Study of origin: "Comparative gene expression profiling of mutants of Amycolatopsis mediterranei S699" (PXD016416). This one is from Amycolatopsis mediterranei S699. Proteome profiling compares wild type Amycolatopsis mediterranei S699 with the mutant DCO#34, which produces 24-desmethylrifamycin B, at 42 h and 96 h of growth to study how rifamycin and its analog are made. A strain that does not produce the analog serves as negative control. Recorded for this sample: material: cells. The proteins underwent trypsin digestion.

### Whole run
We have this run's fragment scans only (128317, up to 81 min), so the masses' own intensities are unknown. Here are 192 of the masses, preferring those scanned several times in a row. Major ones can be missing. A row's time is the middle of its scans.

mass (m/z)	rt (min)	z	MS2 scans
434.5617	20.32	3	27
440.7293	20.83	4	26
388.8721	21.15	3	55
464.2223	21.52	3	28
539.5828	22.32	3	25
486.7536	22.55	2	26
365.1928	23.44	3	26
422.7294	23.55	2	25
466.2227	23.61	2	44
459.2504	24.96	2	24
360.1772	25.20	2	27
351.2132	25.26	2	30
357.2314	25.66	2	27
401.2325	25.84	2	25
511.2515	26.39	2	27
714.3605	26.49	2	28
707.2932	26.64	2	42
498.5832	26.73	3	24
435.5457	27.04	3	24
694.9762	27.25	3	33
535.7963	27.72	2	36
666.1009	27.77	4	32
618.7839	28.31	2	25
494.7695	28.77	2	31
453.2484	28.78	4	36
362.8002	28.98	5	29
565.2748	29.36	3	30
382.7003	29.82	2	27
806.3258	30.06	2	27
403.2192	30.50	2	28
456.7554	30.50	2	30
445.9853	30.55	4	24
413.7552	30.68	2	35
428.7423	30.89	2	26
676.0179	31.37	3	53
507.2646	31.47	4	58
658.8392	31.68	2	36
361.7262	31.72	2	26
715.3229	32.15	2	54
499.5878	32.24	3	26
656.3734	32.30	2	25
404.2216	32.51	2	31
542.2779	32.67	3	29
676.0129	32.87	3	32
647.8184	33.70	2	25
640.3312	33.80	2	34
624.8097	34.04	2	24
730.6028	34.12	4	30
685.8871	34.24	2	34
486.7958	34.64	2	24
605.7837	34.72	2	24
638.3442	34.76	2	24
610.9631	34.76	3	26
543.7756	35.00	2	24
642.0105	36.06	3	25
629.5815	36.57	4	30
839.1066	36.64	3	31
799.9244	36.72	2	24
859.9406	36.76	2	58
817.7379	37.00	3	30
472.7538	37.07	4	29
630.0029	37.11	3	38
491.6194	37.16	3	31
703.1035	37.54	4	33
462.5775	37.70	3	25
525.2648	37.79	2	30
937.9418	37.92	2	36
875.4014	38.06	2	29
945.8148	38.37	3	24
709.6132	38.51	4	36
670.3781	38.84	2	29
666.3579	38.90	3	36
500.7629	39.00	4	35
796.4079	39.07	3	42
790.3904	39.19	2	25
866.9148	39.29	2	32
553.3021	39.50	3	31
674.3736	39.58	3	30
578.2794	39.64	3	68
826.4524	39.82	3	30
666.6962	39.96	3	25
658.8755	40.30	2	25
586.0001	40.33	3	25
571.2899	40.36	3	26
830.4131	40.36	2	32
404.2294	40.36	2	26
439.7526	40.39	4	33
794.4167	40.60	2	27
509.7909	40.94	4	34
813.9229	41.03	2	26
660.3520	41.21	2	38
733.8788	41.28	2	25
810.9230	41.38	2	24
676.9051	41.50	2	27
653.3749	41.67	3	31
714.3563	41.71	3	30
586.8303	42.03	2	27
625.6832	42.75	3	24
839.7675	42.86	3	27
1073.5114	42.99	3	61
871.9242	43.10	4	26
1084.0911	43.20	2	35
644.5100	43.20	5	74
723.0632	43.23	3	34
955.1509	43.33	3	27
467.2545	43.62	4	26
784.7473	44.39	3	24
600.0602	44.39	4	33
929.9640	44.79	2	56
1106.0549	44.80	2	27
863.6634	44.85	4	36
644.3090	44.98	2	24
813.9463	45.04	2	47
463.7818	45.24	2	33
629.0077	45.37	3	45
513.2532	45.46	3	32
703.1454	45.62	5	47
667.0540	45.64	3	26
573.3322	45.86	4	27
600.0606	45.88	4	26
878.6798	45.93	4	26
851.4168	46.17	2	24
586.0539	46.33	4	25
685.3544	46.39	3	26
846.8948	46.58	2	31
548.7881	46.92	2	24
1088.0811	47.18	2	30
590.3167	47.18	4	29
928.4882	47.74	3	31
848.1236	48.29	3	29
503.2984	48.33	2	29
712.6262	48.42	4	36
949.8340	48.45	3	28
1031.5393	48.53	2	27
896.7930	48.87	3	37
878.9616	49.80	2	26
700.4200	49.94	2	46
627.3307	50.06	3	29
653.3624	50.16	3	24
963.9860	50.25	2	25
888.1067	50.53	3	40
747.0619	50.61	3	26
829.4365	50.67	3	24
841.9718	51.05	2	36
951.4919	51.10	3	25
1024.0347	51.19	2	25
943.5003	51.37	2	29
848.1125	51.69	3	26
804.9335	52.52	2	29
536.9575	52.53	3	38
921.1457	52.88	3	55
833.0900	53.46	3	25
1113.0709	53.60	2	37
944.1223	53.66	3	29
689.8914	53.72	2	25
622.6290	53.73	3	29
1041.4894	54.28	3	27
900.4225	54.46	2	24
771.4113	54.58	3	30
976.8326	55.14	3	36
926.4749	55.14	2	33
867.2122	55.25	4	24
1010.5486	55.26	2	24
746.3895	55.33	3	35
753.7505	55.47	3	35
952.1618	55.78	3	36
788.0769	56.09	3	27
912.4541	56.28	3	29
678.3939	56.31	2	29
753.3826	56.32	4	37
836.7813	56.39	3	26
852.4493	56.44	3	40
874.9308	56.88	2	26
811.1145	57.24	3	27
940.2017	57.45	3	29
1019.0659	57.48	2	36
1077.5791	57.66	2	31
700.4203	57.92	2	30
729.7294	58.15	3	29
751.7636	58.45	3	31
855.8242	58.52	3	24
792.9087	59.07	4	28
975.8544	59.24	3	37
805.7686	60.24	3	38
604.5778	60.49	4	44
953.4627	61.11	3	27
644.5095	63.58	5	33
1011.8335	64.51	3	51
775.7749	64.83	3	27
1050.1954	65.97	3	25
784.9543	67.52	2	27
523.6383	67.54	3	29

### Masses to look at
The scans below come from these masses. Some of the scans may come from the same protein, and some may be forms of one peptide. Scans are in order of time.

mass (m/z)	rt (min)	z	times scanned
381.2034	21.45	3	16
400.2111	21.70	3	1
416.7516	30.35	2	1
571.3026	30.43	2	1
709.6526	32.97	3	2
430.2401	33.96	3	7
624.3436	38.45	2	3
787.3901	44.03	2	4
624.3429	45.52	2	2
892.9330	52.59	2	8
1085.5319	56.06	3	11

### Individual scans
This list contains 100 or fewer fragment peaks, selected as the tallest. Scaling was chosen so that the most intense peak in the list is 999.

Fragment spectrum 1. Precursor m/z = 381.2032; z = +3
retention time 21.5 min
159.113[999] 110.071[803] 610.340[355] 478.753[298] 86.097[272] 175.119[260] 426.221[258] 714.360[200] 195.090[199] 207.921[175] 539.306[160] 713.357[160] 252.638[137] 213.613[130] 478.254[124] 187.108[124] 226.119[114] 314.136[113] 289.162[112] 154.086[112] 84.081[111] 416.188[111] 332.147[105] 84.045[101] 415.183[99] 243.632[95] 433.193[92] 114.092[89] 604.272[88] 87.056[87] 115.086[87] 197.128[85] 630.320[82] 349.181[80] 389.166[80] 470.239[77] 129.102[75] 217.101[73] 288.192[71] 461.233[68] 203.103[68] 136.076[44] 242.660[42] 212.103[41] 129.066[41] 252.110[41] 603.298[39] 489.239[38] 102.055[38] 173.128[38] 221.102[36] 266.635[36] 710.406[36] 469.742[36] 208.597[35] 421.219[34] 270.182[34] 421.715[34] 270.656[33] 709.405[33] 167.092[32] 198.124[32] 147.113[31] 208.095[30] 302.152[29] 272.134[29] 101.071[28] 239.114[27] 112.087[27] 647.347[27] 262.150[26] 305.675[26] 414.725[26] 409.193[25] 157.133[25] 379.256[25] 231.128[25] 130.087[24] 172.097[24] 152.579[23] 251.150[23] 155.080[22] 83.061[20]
Proposed sequence: HGHTVALHNR
ID confidence: very high
Competing matches: none
Source protein: 6-phosphogluconate dehydrogenase, decarboxylating (RAM_02020, A0A9R0NQT7)
Peak identities:
y1 +R: 175.119
y2 +N: 289.162
y3 +H: 426.221
y3++: 213.613
y4 +L: 539.306
y5 +A: 610.340
y5++: 305.675
y6 +V: 709.405
b2 +HG: 195.090
b3 +H: 332.147
b4 +T: 433.193
b4++: 217.101
b5++ +V: 266.635
b6 +A: 603.298
b6++: 302.152
y2-NH3: 272.134
y3-NH3: 409.193
b3-H2O: 314.136
b4-H2O: 415.183
b4-H2O++: 208.095
a2: 167.092
HT-H2O internal: 221.102
HT internal: 239.114
LH internal: 251.150
HN internal: 252.110
immonium L/I: 86.097
immonium N: 87.056
immonium H: 110.071
immonium R-NH3: 112.087

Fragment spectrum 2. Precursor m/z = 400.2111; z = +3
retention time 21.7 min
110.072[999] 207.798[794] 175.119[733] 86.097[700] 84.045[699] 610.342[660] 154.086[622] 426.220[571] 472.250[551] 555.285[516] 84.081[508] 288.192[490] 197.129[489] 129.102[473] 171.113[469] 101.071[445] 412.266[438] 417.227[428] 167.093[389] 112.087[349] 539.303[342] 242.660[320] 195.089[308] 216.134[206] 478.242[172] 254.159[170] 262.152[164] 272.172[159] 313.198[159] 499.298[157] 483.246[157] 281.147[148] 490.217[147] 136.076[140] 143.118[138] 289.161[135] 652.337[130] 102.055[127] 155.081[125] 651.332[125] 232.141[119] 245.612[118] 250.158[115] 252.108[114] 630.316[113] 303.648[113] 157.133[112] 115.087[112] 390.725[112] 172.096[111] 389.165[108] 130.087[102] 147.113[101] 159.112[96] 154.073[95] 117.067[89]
Proposed sequence: H(cam)GHTVALHNR
ID confidence: very low
Competing matches: HGH(cam)TVALHNR - very low; (cam)-HGHTVALHNR - very low
Source protein: 6-phosphogluconate dehydrogenase, decarboxylating (RAM_02020, A0A9R0NQT7), if the peptide is right
Peak identities for the first candidate:
y1 +R: 175.119
y2 +N: 289.161
y3 +H: 426.220
y4 +L: 539.303
y5 +A: 610.342
b2 +H(cam)G: 252.108
b3 +H: 389.165
b3++: 195.089
b4 +T: 490.217
b4++: 245.612
a1: 167.093
immonium L/I: 86.097
immonium H: 110.072
immonium R-NH3: 112.087

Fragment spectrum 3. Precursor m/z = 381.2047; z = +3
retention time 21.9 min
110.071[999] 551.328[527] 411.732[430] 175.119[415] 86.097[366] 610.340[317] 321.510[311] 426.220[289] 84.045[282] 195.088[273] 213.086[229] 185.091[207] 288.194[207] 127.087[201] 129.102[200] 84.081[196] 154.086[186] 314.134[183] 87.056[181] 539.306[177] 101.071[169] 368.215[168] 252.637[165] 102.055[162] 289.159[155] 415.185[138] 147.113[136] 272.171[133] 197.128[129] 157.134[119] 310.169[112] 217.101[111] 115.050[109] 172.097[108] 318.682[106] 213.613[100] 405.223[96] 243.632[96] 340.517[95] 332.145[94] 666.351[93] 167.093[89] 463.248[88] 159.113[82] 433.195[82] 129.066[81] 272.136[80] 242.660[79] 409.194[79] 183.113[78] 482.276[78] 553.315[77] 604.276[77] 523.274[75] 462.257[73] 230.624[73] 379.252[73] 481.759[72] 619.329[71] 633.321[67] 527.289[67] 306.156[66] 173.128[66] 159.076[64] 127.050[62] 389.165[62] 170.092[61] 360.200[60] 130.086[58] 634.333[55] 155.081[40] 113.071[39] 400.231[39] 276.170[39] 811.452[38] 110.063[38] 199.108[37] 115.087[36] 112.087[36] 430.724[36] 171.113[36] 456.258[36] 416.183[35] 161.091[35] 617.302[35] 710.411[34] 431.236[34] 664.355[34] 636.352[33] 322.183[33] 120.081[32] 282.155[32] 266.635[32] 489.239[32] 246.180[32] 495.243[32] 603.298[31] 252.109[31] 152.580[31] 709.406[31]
Same precursor as scan 1 and at about the same time. Shared peaks include that scan's b6, y1, y2, y3, y3++, y4, y5 and y6.
Proposed sequence: HGHTVALHNR
ID confidence: very high
Competing matches: none
Source protein: 6-phosphogluconate dehydrogenase, decarboxylating (RAM_02020, A0A9R0NQT7)
Peak identities:
y1 +R: 175.119
y2 +N: 289.159
y3 +H: 426.220
y3++: 213.613
y4 +L: 539.306
y5 +A: 610.340
y6 +V: 709.406
b2 +HG: 195.088
b3 +H: 332.145
b4 +T: 433.195
b4++: 217.101
b5++ +V: 266.635
b6 +A: 603.298
y2-NH3: 272.136
y3-NH3: 409.194
b3-H2O: 314.134
b4-H2O: 415.185
a2: 167.093
immonium L/I: 86.097
immonium N: 87.056
immonium H: 110.071
immonium R-NH3: 112.087

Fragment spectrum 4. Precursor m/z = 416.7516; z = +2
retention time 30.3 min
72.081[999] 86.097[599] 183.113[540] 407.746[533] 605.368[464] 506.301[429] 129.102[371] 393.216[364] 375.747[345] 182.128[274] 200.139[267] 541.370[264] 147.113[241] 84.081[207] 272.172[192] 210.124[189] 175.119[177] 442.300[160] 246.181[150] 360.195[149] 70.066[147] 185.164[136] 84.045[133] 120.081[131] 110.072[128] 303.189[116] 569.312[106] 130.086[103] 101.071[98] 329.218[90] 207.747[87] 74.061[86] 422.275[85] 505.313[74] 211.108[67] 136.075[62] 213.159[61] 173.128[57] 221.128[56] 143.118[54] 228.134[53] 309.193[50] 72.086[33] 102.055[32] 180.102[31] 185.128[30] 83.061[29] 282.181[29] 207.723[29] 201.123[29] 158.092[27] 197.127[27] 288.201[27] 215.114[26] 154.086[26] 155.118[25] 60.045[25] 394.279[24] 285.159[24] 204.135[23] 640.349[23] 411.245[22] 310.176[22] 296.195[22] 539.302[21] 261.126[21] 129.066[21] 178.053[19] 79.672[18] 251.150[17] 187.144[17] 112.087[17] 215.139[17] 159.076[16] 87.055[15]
Proposed sequence: QVVIM(ox)VK
ID confidence: very high
Competing matches: none
Source protein: 6-phosphogluconate dehydrogenase, decarboxylating (RAM_02020, A0A9R0NQT7)
Peak identities:
y1 +K: 147.113
y2 +V: 246.181
y3 +M(ox): 393.216
y4 +I: 506.301
y5 +V: 605.368
y5++: 303.189
b2 +QV: 228.134
y1-H2O: 129.102
y1-NH3: 130.086
y3-CH4SO: 329.218
y4-CH4SO: 442.300
y5-CH4SO: 541.370
b2-H2O: 210.124
b2-NH3: 211.108
b3-H2O: 309.193
b3-NH3: 310.176
b4-H2O: 422.275
b5-H2O: 569.312
a1: 101.071
a2: 200.139
parent-H2O++: 407.746
VI-CO internal: 185.164
VI internal: 213.159
IM(ox) internal: 261.126
VIM(ox) internal: 360.195
immonium V: 72.081
immonium Q-NH3: 84.045
immonium K-NH3: 84.081
immonium L/I: 86.097

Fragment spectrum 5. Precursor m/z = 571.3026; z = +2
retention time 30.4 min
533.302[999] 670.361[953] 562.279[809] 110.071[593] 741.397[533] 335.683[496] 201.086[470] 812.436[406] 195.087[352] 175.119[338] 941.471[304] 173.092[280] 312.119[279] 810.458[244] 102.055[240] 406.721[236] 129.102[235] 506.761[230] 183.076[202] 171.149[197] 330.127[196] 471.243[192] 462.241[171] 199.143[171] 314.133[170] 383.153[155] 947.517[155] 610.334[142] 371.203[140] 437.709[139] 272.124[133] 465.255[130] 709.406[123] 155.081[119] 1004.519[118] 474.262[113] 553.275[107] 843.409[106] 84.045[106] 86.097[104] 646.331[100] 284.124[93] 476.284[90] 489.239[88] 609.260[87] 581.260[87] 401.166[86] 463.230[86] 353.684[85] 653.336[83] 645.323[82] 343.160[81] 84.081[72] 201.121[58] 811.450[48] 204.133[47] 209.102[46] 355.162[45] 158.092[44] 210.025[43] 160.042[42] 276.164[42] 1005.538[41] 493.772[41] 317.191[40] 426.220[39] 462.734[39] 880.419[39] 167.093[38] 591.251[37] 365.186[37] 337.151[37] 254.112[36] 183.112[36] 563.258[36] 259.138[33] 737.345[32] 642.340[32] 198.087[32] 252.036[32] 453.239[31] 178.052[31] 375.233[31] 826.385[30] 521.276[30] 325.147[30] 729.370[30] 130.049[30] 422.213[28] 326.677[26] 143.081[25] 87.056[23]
Same neutral mass as scan 3, at another charge, but 9 min later. Recurring here: scan 3's b2, y1, y3, y5 and y6.
Proposed sequence: HGHTVALHNR
ID confidence: very high
Competing matches: none
Source protein: 6-phosphogluconate dehydrogenase, decarboxylating (RAM_02020, A0A9R0NQT7)
Peak identities:
y1 +R: 175.119
y3 +HN: 426.220
y5 +AL: 610.334
y6 +V: 709.406
y7 +T: 810.458
y8 +H: 947.517
y8++: 474.262
b2 +HG: 195.087
y1-NH3: 158.092
y8-H2O++: 465.255
y9-H2O++: 493.772
b3-H2O: 314.133
a2: 167.093
immonium L/I: 86.097
immonium N: 87.056
immonium H: 110.071

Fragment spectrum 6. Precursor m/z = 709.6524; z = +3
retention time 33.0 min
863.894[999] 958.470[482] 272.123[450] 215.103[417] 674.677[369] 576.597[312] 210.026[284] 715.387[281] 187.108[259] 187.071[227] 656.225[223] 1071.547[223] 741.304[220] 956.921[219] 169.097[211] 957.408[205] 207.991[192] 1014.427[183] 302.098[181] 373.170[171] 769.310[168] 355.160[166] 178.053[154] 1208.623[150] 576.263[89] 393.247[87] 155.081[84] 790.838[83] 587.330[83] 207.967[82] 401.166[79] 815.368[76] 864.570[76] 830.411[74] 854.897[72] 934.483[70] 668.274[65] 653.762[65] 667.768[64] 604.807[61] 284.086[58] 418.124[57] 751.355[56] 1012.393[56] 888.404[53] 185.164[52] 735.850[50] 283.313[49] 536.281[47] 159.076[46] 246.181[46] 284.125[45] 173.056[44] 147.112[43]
Proposed sequence: VDGEPC(cam)C(cam)THIGADGAGHFVK
ID confidence: very high
Competing matches: none
Source protein: 6-phosphogluconate dehydrogenase, decarboxylating (RAM_02020, A0A9R0NQT7)
Peak identities:
y1 +K: 147.112
y2 +V: 246.181
y3 +F: 393.247
y5 +GH: 587.330
y7 +GA: 715.387
y8 +D: 830.411
y10 +GA: 958.470
y11 +I: 1071.547
y11++: 536.281
y12 +H: 1208.623
y12++: 604.807
y15++ +C(cam)C(cam)T: 815.368
y16++ +P: 863.894
y18++ +GE: 956.921
y19++ +D: 1014.427
b2 +VD: 215.103
b3 +G: 272.123
b4 +E: 401.166
y16-H2O++: 854.897
a2: 187.108
a4: 373.170
GE-CO internal: 159.076
DG internal: 173.056
GE internal: 187.071
DGE-H2O internal: 284.086
GEP internal: 284.125
DGE internal: 302.098
PC(cam)C(cam)TH internal: 656.225
PC(cam)C(cam)THI internal: 769.310

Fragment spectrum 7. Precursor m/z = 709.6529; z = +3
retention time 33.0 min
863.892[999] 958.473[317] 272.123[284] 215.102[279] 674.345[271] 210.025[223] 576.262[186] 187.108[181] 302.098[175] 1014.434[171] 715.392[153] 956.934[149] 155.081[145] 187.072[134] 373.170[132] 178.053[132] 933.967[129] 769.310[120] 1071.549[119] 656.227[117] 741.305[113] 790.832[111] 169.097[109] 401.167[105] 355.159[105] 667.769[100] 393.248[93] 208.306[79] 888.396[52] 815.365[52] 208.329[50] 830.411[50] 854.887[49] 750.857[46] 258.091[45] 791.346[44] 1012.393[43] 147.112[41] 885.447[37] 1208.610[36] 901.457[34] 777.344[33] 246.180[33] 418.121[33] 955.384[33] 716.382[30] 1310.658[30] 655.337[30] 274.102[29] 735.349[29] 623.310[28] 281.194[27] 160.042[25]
Same precursor as scan 6 and at about the same time. Recurring here: that scan's y8, y10, y11, y12, y15++, y16++, y18++ and y19++.
Proposed sequence: VDGEPC(cam)C(cam)THIGADGAGHFVK
ID confidence: very high
Competing matches: none
Source protein: 6-phosphogluconate dehydrogenase, decarboxylating (RAM_02020, A0A9R0NQT7)
Peak identities:
y1 +K: 147.112
y2 +V: 246.180
y3 +F: 393.248
y7: 715.392
y8 +D: 830.411
y9 +A: 901.457
y10 +G: 958.473
y11 +I: 1071.549
y12 +H: 1208.610
y13++ +T: 655.337
y14++ +C(cam): 735.349
y15++ +C(cam): 815.365
y16++ +P: 863.892
y18++ +GE: 956.934
y19++ +D: 1014.434
b2 +VD: 215.102
b3 +G: 272.123
b4 +E: 401.167
y16-H2O++: 854.887
a2: 187.108
a4: 373.170
GE internal: 187.072
PC(cam) internal: 258.091
DGE internal: 302.098
PC(cam)C(cam) internal: 418.121
PC(cam)C(cam)TH internal: 656.227
PC(cam)C(cam)THI internal: 769.310

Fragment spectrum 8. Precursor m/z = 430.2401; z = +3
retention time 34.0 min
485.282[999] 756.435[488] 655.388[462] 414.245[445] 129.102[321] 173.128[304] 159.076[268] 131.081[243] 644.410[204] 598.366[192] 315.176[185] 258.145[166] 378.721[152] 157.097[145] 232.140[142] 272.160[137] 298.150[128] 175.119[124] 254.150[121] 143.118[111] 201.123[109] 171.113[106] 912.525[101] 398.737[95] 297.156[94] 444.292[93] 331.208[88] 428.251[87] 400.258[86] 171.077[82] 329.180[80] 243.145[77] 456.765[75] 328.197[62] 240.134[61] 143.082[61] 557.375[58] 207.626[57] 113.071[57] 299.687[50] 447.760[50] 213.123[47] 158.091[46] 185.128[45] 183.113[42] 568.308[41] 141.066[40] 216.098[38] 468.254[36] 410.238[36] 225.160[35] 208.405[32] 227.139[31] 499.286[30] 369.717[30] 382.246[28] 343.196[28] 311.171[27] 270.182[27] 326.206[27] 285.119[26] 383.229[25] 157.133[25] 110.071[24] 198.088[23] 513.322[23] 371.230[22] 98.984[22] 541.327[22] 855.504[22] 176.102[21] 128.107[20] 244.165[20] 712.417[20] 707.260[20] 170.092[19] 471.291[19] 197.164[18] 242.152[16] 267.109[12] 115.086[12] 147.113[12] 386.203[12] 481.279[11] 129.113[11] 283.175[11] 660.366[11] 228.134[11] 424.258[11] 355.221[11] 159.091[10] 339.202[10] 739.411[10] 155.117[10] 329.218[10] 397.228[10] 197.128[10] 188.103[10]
Proposed sequence: not identified

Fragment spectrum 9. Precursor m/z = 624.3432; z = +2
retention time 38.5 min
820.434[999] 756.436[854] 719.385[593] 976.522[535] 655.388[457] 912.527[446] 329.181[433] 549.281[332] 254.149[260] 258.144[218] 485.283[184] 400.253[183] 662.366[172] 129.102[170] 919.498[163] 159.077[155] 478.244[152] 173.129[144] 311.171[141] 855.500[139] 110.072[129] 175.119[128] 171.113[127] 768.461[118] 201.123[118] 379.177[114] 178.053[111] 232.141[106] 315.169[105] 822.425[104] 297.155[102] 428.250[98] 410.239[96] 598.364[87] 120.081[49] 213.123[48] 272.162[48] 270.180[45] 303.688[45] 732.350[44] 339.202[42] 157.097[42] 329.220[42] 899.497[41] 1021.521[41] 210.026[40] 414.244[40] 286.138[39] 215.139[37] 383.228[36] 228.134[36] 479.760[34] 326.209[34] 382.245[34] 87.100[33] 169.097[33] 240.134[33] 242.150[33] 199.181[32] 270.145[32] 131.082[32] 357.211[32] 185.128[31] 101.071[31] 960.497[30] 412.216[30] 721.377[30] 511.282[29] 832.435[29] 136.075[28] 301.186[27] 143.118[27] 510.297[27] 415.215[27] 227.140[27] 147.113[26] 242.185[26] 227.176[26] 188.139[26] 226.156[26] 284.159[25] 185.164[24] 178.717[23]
Proposed sequence: ASIGVTGLAVM(ox)GR
ID confidence: very high
Competing matches: none
Source protein: 6-phosphogluconate dehydrogenase, decarboxylating (RAM_02020, A0A9R0NQT7)
Peak identities:
y1 +R: 175.119
y2 +G: 232.141
y3 +M(ox): 379.177
y4 +V: 478.244
y5 +A: 549.281
y6 +L: 662.366
y7 +G: 719.385
y8 +T: 820.434
y9 +V: 919.498
y10 +G: 976.522
b2 +AS: 159.077
b3 +I: 272.162
b4 +G: 329.181
b5 +V: 428.250
y4-CH4SO: 414.244
y5-CH4SO: 485.283
y6-CH4SO: 598.364
y7-CH4SO: 655.388
y8-CH4SO: 756.436
y9-CH4SO: 855.500
y10-CH4SO: 912.527
y10-H2O++: 479.760
b3-H2O: 254.149
b4-H2O: 311.171
b5-H2O: 410.239
b6-H2O: 511.282
a2: 131.082
a4: 301.186
a5: 400.253
GV-CO internal: 129.102
IG-CO internal: 143.118
GV internal: 157.097
IG internal: 171.113
SI-CO internal: 173.129
LA internal: 185.128
SI internal: 201.123
SIG-H2O internal: 240.134
GLA internal: 242.150
SIG internal: 258.144
IGV internal: 270.180
GVTG internal: 315.169
SIGV internal: 357.211

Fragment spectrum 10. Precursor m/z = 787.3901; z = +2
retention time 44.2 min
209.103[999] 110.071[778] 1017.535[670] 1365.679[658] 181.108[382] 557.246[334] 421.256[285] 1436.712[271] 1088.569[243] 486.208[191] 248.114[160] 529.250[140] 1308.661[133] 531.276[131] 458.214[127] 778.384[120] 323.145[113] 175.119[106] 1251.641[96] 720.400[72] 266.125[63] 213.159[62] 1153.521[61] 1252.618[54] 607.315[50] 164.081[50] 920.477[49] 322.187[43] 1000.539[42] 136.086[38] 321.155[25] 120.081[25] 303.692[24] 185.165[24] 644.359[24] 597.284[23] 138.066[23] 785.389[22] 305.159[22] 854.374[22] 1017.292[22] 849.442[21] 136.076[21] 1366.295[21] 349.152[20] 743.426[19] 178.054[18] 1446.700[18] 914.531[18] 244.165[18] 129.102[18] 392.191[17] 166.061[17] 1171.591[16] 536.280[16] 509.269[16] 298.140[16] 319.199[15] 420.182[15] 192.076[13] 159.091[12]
Proposed sequence: HAGGYAPAEIADVFR
ID confidence: very high
Competing matches: none
Source protein: 6-phosphogluconate dehydrogenase, decarboxylating (RAM_02020, A0A9R0NQT7)
Peak identities:
y1 +R: 175.119
y2 +F: 322.187
y3 +V: 421.256
y4 +D: 536.280
y5 +A: 607.315
y6 +I: 720.400
y7 +E: 849.442
y8 +A: 920.477
y9 +P: 1017.535
y9++: 509.269
y10 +A: 1088.569
y11 +Y: 1251.641
y12 +G: 1308.661
y13 +G: 1365.679
y14 +A: 1436.712
b2 +HA: 209.103
b3 +G: 266.125
b4 +G: 323.145
b5 +Y: 486.208
b6 +A: 557.246
b9 +PAE: 854.374
b12 +IAD: 1153.521
y2-NH3: 305.159
b3-H2O: 248.114
a2: 181.108
a5: 458.214
a6: 529.250
parent-H2O++: 778.384
PAE internal: 298.140
AGGY internal: 349.152
PAEIAD internal: 597.284
immonium H: 110.071
immonium F: 120.081
immonium Y: 136.076
Likely interfering peptide: IVVQTSEAEETTASGLVIPDTAK, charge 3, m/z 787.08; its peaks: b2 213.159, y3 319.199, y5 531.276, y6 644.359, y7 743.426, b14 1446.700

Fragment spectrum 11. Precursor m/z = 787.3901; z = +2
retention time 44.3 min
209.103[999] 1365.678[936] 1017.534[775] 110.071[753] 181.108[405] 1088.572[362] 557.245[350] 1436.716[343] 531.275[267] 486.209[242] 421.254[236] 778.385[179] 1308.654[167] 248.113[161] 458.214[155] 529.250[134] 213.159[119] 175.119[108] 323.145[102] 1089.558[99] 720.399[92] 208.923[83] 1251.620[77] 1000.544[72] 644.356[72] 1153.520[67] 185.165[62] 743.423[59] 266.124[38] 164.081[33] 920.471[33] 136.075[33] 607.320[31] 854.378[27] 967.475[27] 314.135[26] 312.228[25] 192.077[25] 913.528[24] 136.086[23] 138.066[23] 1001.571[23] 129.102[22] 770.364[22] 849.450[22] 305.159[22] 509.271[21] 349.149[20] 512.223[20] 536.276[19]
The same precursor as scan 10 and at about the same time. Shared peaks include that scan's y6, y7, y9, y9++, y10, y12, y13 and y14.
Proposed sequence: HAGGYAPAEIADVFR
ID confidence: very high
Competing matches: none
Source protein: 6-phosphogluconate dehydrogenase, decarboxylating (RAM_02020, A0A9R0NQT7)
Peak identities:
y1 +R: 175.119
y3 +VF: 421.254
y4 +D: 536.276
y5 +A: 607.320
y6 +I: 720.399
y7 +E: 849.450
y9 +PA: 1017.534
y9++: 509.271
y10 +A: 1088.572
y12 +GY: 1308.654
y13 +G: 1365.678
y14 +A: 1436.716
b2 +HA: 209.103
b3 +G: 266.124
b4 +G: 323.145
b5 +Y: 486.209
b6 +A: 557.245
b9 +PAE: 854.378
b12 +IAD: 1153.520
y2-NH3: 305.159
b3-H2O: 248.113
a2: 181.108
a5: 458.214
a6: 529.250
parent-H2O++: 778.385
AGGY internal: 349.149
immonium H: 110.071
immonium Y: 136.075
Likely interfering peptide: IVVQTSEAEETTASGLVIPDTAK, charge 3, m/z 787.08; its peaks: b2 213.159, b3 312.228, y5 531.275, y6 644.356, y7 743.423, y9 913.528

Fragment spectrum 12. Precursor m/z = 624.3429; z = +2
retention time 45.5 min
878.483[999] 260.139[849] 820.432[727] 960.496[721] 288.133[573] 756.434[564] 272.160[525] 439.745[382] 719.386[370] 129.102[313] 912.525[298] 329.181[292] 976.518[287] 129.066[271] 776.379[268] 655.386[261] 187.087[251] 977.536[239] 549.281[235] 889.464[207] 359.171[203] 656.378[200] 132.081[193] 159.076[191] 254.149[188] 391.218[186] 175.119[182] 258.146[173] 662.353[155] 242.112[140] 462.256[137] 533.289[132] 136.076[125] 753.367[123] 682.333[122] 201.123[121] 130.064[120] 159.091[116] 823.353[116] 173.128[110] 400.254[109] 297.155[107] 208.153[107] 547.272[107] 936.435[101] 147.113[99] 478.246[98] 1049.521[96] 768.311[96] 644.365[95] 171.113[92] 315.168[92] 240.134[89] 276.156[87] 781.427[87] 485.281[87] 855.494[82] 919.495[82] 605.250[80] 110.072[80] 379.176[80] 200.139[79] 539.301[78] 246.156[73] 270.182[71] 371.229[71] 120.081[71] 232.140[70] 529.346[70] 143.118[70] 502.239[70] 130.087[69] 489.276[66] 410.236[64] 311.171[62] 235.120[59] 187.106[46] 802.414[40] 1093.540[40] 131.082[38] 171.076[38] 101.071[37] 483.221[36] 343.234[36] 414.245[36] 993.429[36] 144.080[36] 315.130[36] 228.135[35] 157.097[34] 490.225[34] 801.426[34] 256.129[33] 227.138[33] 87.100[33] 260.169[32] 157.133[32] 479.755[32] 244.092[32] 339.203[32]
Same precursor as scan 9, but 7 min later. Recurring here: scan 9's y2, y3, y4, y5, y7, y8, y9 and y10.
Proposed sequence: ASIGVTGLAVM(ox)GR
ID confidence: very high
Competing matches: none
Source protein: 6-phosphogluconate dehydrogenase, decarboxylating (RAM_02020, A0A9R0NQT7)
Peak identities:
y1 +R: 175.119
y2 +G: 232.140
y3 +M(ox): 379.176
y4 +V: 478.246
y5 +A: 549.281
y7 +GL: 719.386
y8 +T: 820.432
y9 +V: 919.495
y10 +G: 976.518
b2 +AS: 159.076
b3 +I: 272.160
b4 +G: 329.181
y4-CH4SO: 414.245
y5-CH4SO: 485.281
y7-CH4SO: 655.386
y8-CH4SO: 756.434
y10-CH4SO: 912.525
y10-H2O++: 479.755
b3-H2O: 254.149
b4-H2O: 311.171
b5-H2O: 410.236
a2: 131.082
SIG-H2O internal: 240.134
SIG internal: 258.146
IGV internal: 270.182
GVTG internal: 315.168
IGVT internal: 371.229
Likely interfering peptide: TWALNEASVEK, charge 2, m/z 624.32; its peaks: y1 147.113, y2 276.156, b2 288.133, b3 359.171, y4 462.256, y5 533.289, y7 776.379, y8 889.464, y9 960.496

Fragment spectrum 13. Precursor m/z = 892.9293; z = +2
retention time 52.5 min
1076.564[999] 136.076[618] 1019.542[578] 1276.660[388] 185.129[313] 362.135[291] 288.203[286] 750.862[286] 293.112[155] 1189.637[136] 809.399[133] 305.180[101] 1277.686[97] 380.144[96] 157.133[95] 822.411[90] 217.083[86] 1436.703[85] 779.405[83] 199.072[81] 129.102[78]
Proposed sequence: ESYESLGPLFEDISAK
ID confidence: very high
Competing matches: none
Source protein: 6-phosphogluconate dehydrogenase, decarboxylating (RAM_02020, A0A9R0NQT7)
Peak identities:
y3 +SAK: 305.180
y7: 809.399
y9 +PL: 1019.542
y10 +G: 1076.564
y11 +L: 1189.637
y12 +S: 1276.660
b2 +ES: 217.083
b3 +Y: 380.144
y1-H2O: 129.102
b2-H2O: 199.072
b3-H2O: 362.135
YE internal: 293.112
immonium Y: 136.076

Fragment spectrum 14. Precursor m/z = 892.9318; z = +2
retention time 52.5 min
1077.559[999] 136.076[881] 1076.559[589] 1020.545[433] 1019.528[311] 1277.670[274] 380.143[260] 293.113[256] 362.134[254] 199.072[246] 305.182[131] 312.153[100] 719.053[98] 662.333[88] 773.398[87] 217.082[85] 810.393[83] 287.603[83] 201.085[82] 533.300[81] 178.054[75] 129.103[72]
The same precursor as scan 13 and at about the same time. Recurring here: scan 13's b2, b3, y3, y9 and y10.
Proposed sequence: ESYESLGPLFEDISAK
ID confidence: high
Competing matches: none
Source protein: 6-phosphogluconate dehydrogenase, decarboxylating (RAM_02020, A0A9R0NQT7)
Peak identities:
y3 +SAK: 305.182
y5 +DI: 533.300
y6 +E: 662.333
y9 +PLF: 1019.528
y10 +G: 1076.559
b2 +ES: 217.082
b3 +Y: 380.143
y1-H2O: 129.103
b2-H2O: 199.072
b3-H2O: 362.134
YE internal: 293.113
immonium Y: 136.076

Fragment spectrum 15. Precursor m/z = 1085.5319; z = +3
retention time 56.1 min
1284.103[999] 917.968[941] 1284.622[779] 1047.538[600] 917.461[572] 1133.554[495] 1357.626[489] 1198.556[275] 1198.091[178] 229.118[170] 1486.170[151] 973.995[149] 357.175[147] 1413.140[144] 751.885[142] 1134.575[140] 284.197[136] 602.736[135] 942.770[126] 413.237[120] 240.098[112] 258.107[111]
Proposed sequence: ALVEQFGDEGDFIPAYSAQDFVNALERPR
ID confidence: high
Competing matches: none
Source protein: 6-phosphogluconate dehydrogenase, decarboxylating (RAM_02020, A0A9R0NQT7)
Peak identities:
y13++: 751.885
y16++ +PAY: 917.461
y17++ +I: 973.995
y18++ +F: 1047.538
y20++ +GD: 1133.554
y21++ +E: 1198.091
y23++ +GD: 1284.103
y24++ +F: 1357.626
y26++ +EQ: 1486.170
b3 +ALV: 284.197
b4 +E: 413.237
y25-NH3++: 1413.140
VE internal: 229.118
EQ-H2O internal: 240.098
EQ internal: 258.107
VEQ internal: 357.175
y16++ isotope: 917.968

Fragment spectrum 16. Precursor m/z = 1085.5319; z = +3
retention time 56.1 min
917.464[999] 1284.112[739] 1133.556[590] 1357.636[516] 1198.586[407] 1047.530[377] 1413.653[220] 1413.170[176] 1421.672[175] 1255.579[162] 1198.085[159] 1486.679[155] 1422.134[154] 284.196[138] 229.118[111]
The same precursor as scan 15 and at about the same time. The peaks in common include scan 15's b3, y16++, y18++, y20++, y21++, y23++ and y24++.
Proposed sequence: ALVEQFGDEGDFIPAYSAQDFVNALERPR
ID confidence: high
Competing matches: none
Source protein: 6-phosphogluconate dehydrogenase, decarboxylating (RAM_02020, A0A9R0NQT7)
Peak identities:
y16++: 917.464
y18++ +FI: 1047.530
y20++ +GD: 1133.556
y21++ +E: 1198.085
y22++ +D: 1255.579
y23++ +G: 1284.112
y24++ +F: 1357.636
b3 +ALV: 284.196
b13: 1421.672
y25-NH3++: 1413.170
VE internal: 229.118
y21++ isotope: 1198.586

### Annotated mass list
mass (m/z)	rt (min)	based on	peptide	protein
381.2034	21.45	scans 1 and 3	HGHTVALHNR	6-phosphogluconate dehydrogenase, decarboxylating (A0A9R0NQT7)
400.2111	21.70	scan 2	H(cam)GHTVALHNR (only a guess)	6-phosphogluconate dehydrogenase, decarboxylating (A0A9R0NQT7), if the peptide is right
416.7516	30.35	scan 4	QVVIM(ox)VK	6-phosphogluconate dehydrogenase, decarboxylating (A0A9R0NQT7)
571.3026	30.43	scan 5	HGHTVALHNR	6-phosphogluconate dehydrogenase, decarboxylating (A0A9R0NQT7)
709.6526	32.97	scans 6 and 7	VDGEPC(cam)C(cam)THIGADGAGHFVK	6-phosphogluconate dehydrogenase, decarboxylating (A0A9R0NQT7)
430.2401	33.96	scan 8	no label	-
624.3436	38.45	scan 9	ASIGVTGLAVM(ox)GR	6-phosphogluconate dehydrogenase, decarboxylating (A0A9R0NQT7)
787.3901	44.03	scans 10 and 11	HAGGYAPAEIADVFR	6-phosphogluconate dehydrogenase, decarboxylating (A0A9R0NQT7)
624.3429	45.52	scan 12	ASIGVTGLAVM(ox)GR	6-phosphogluconate dehydrogenase, decarboxylating (A0A9R0NQT7)
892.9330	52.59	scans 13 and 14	ESYESLGPLFEDISAK	6-phosphogluconate dehydrogenase, decarboxylating (A0A9R0NQT7)
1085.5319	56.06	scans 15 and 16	ALVEQFGDEGDFIPAYSAQDFVNALERPR	6-phosphogluconate dehydrogenase, decarboxylating (A0A9R0NQT7)

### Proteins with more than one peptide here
- Scans 1, 3, 4, 5, 6, 7, 9, 10, 11, 12, 13, 14, 15 and 16: 7 peptides of 6-phosphogluconate dehydrogenase, decarboxylating (RAM_02020, A0A9R0NQT7). These scans cover residues 5-17, 26-35, 42-77, 149-184 and 207-221 of its 479 residues. Scan 2 may belong here too.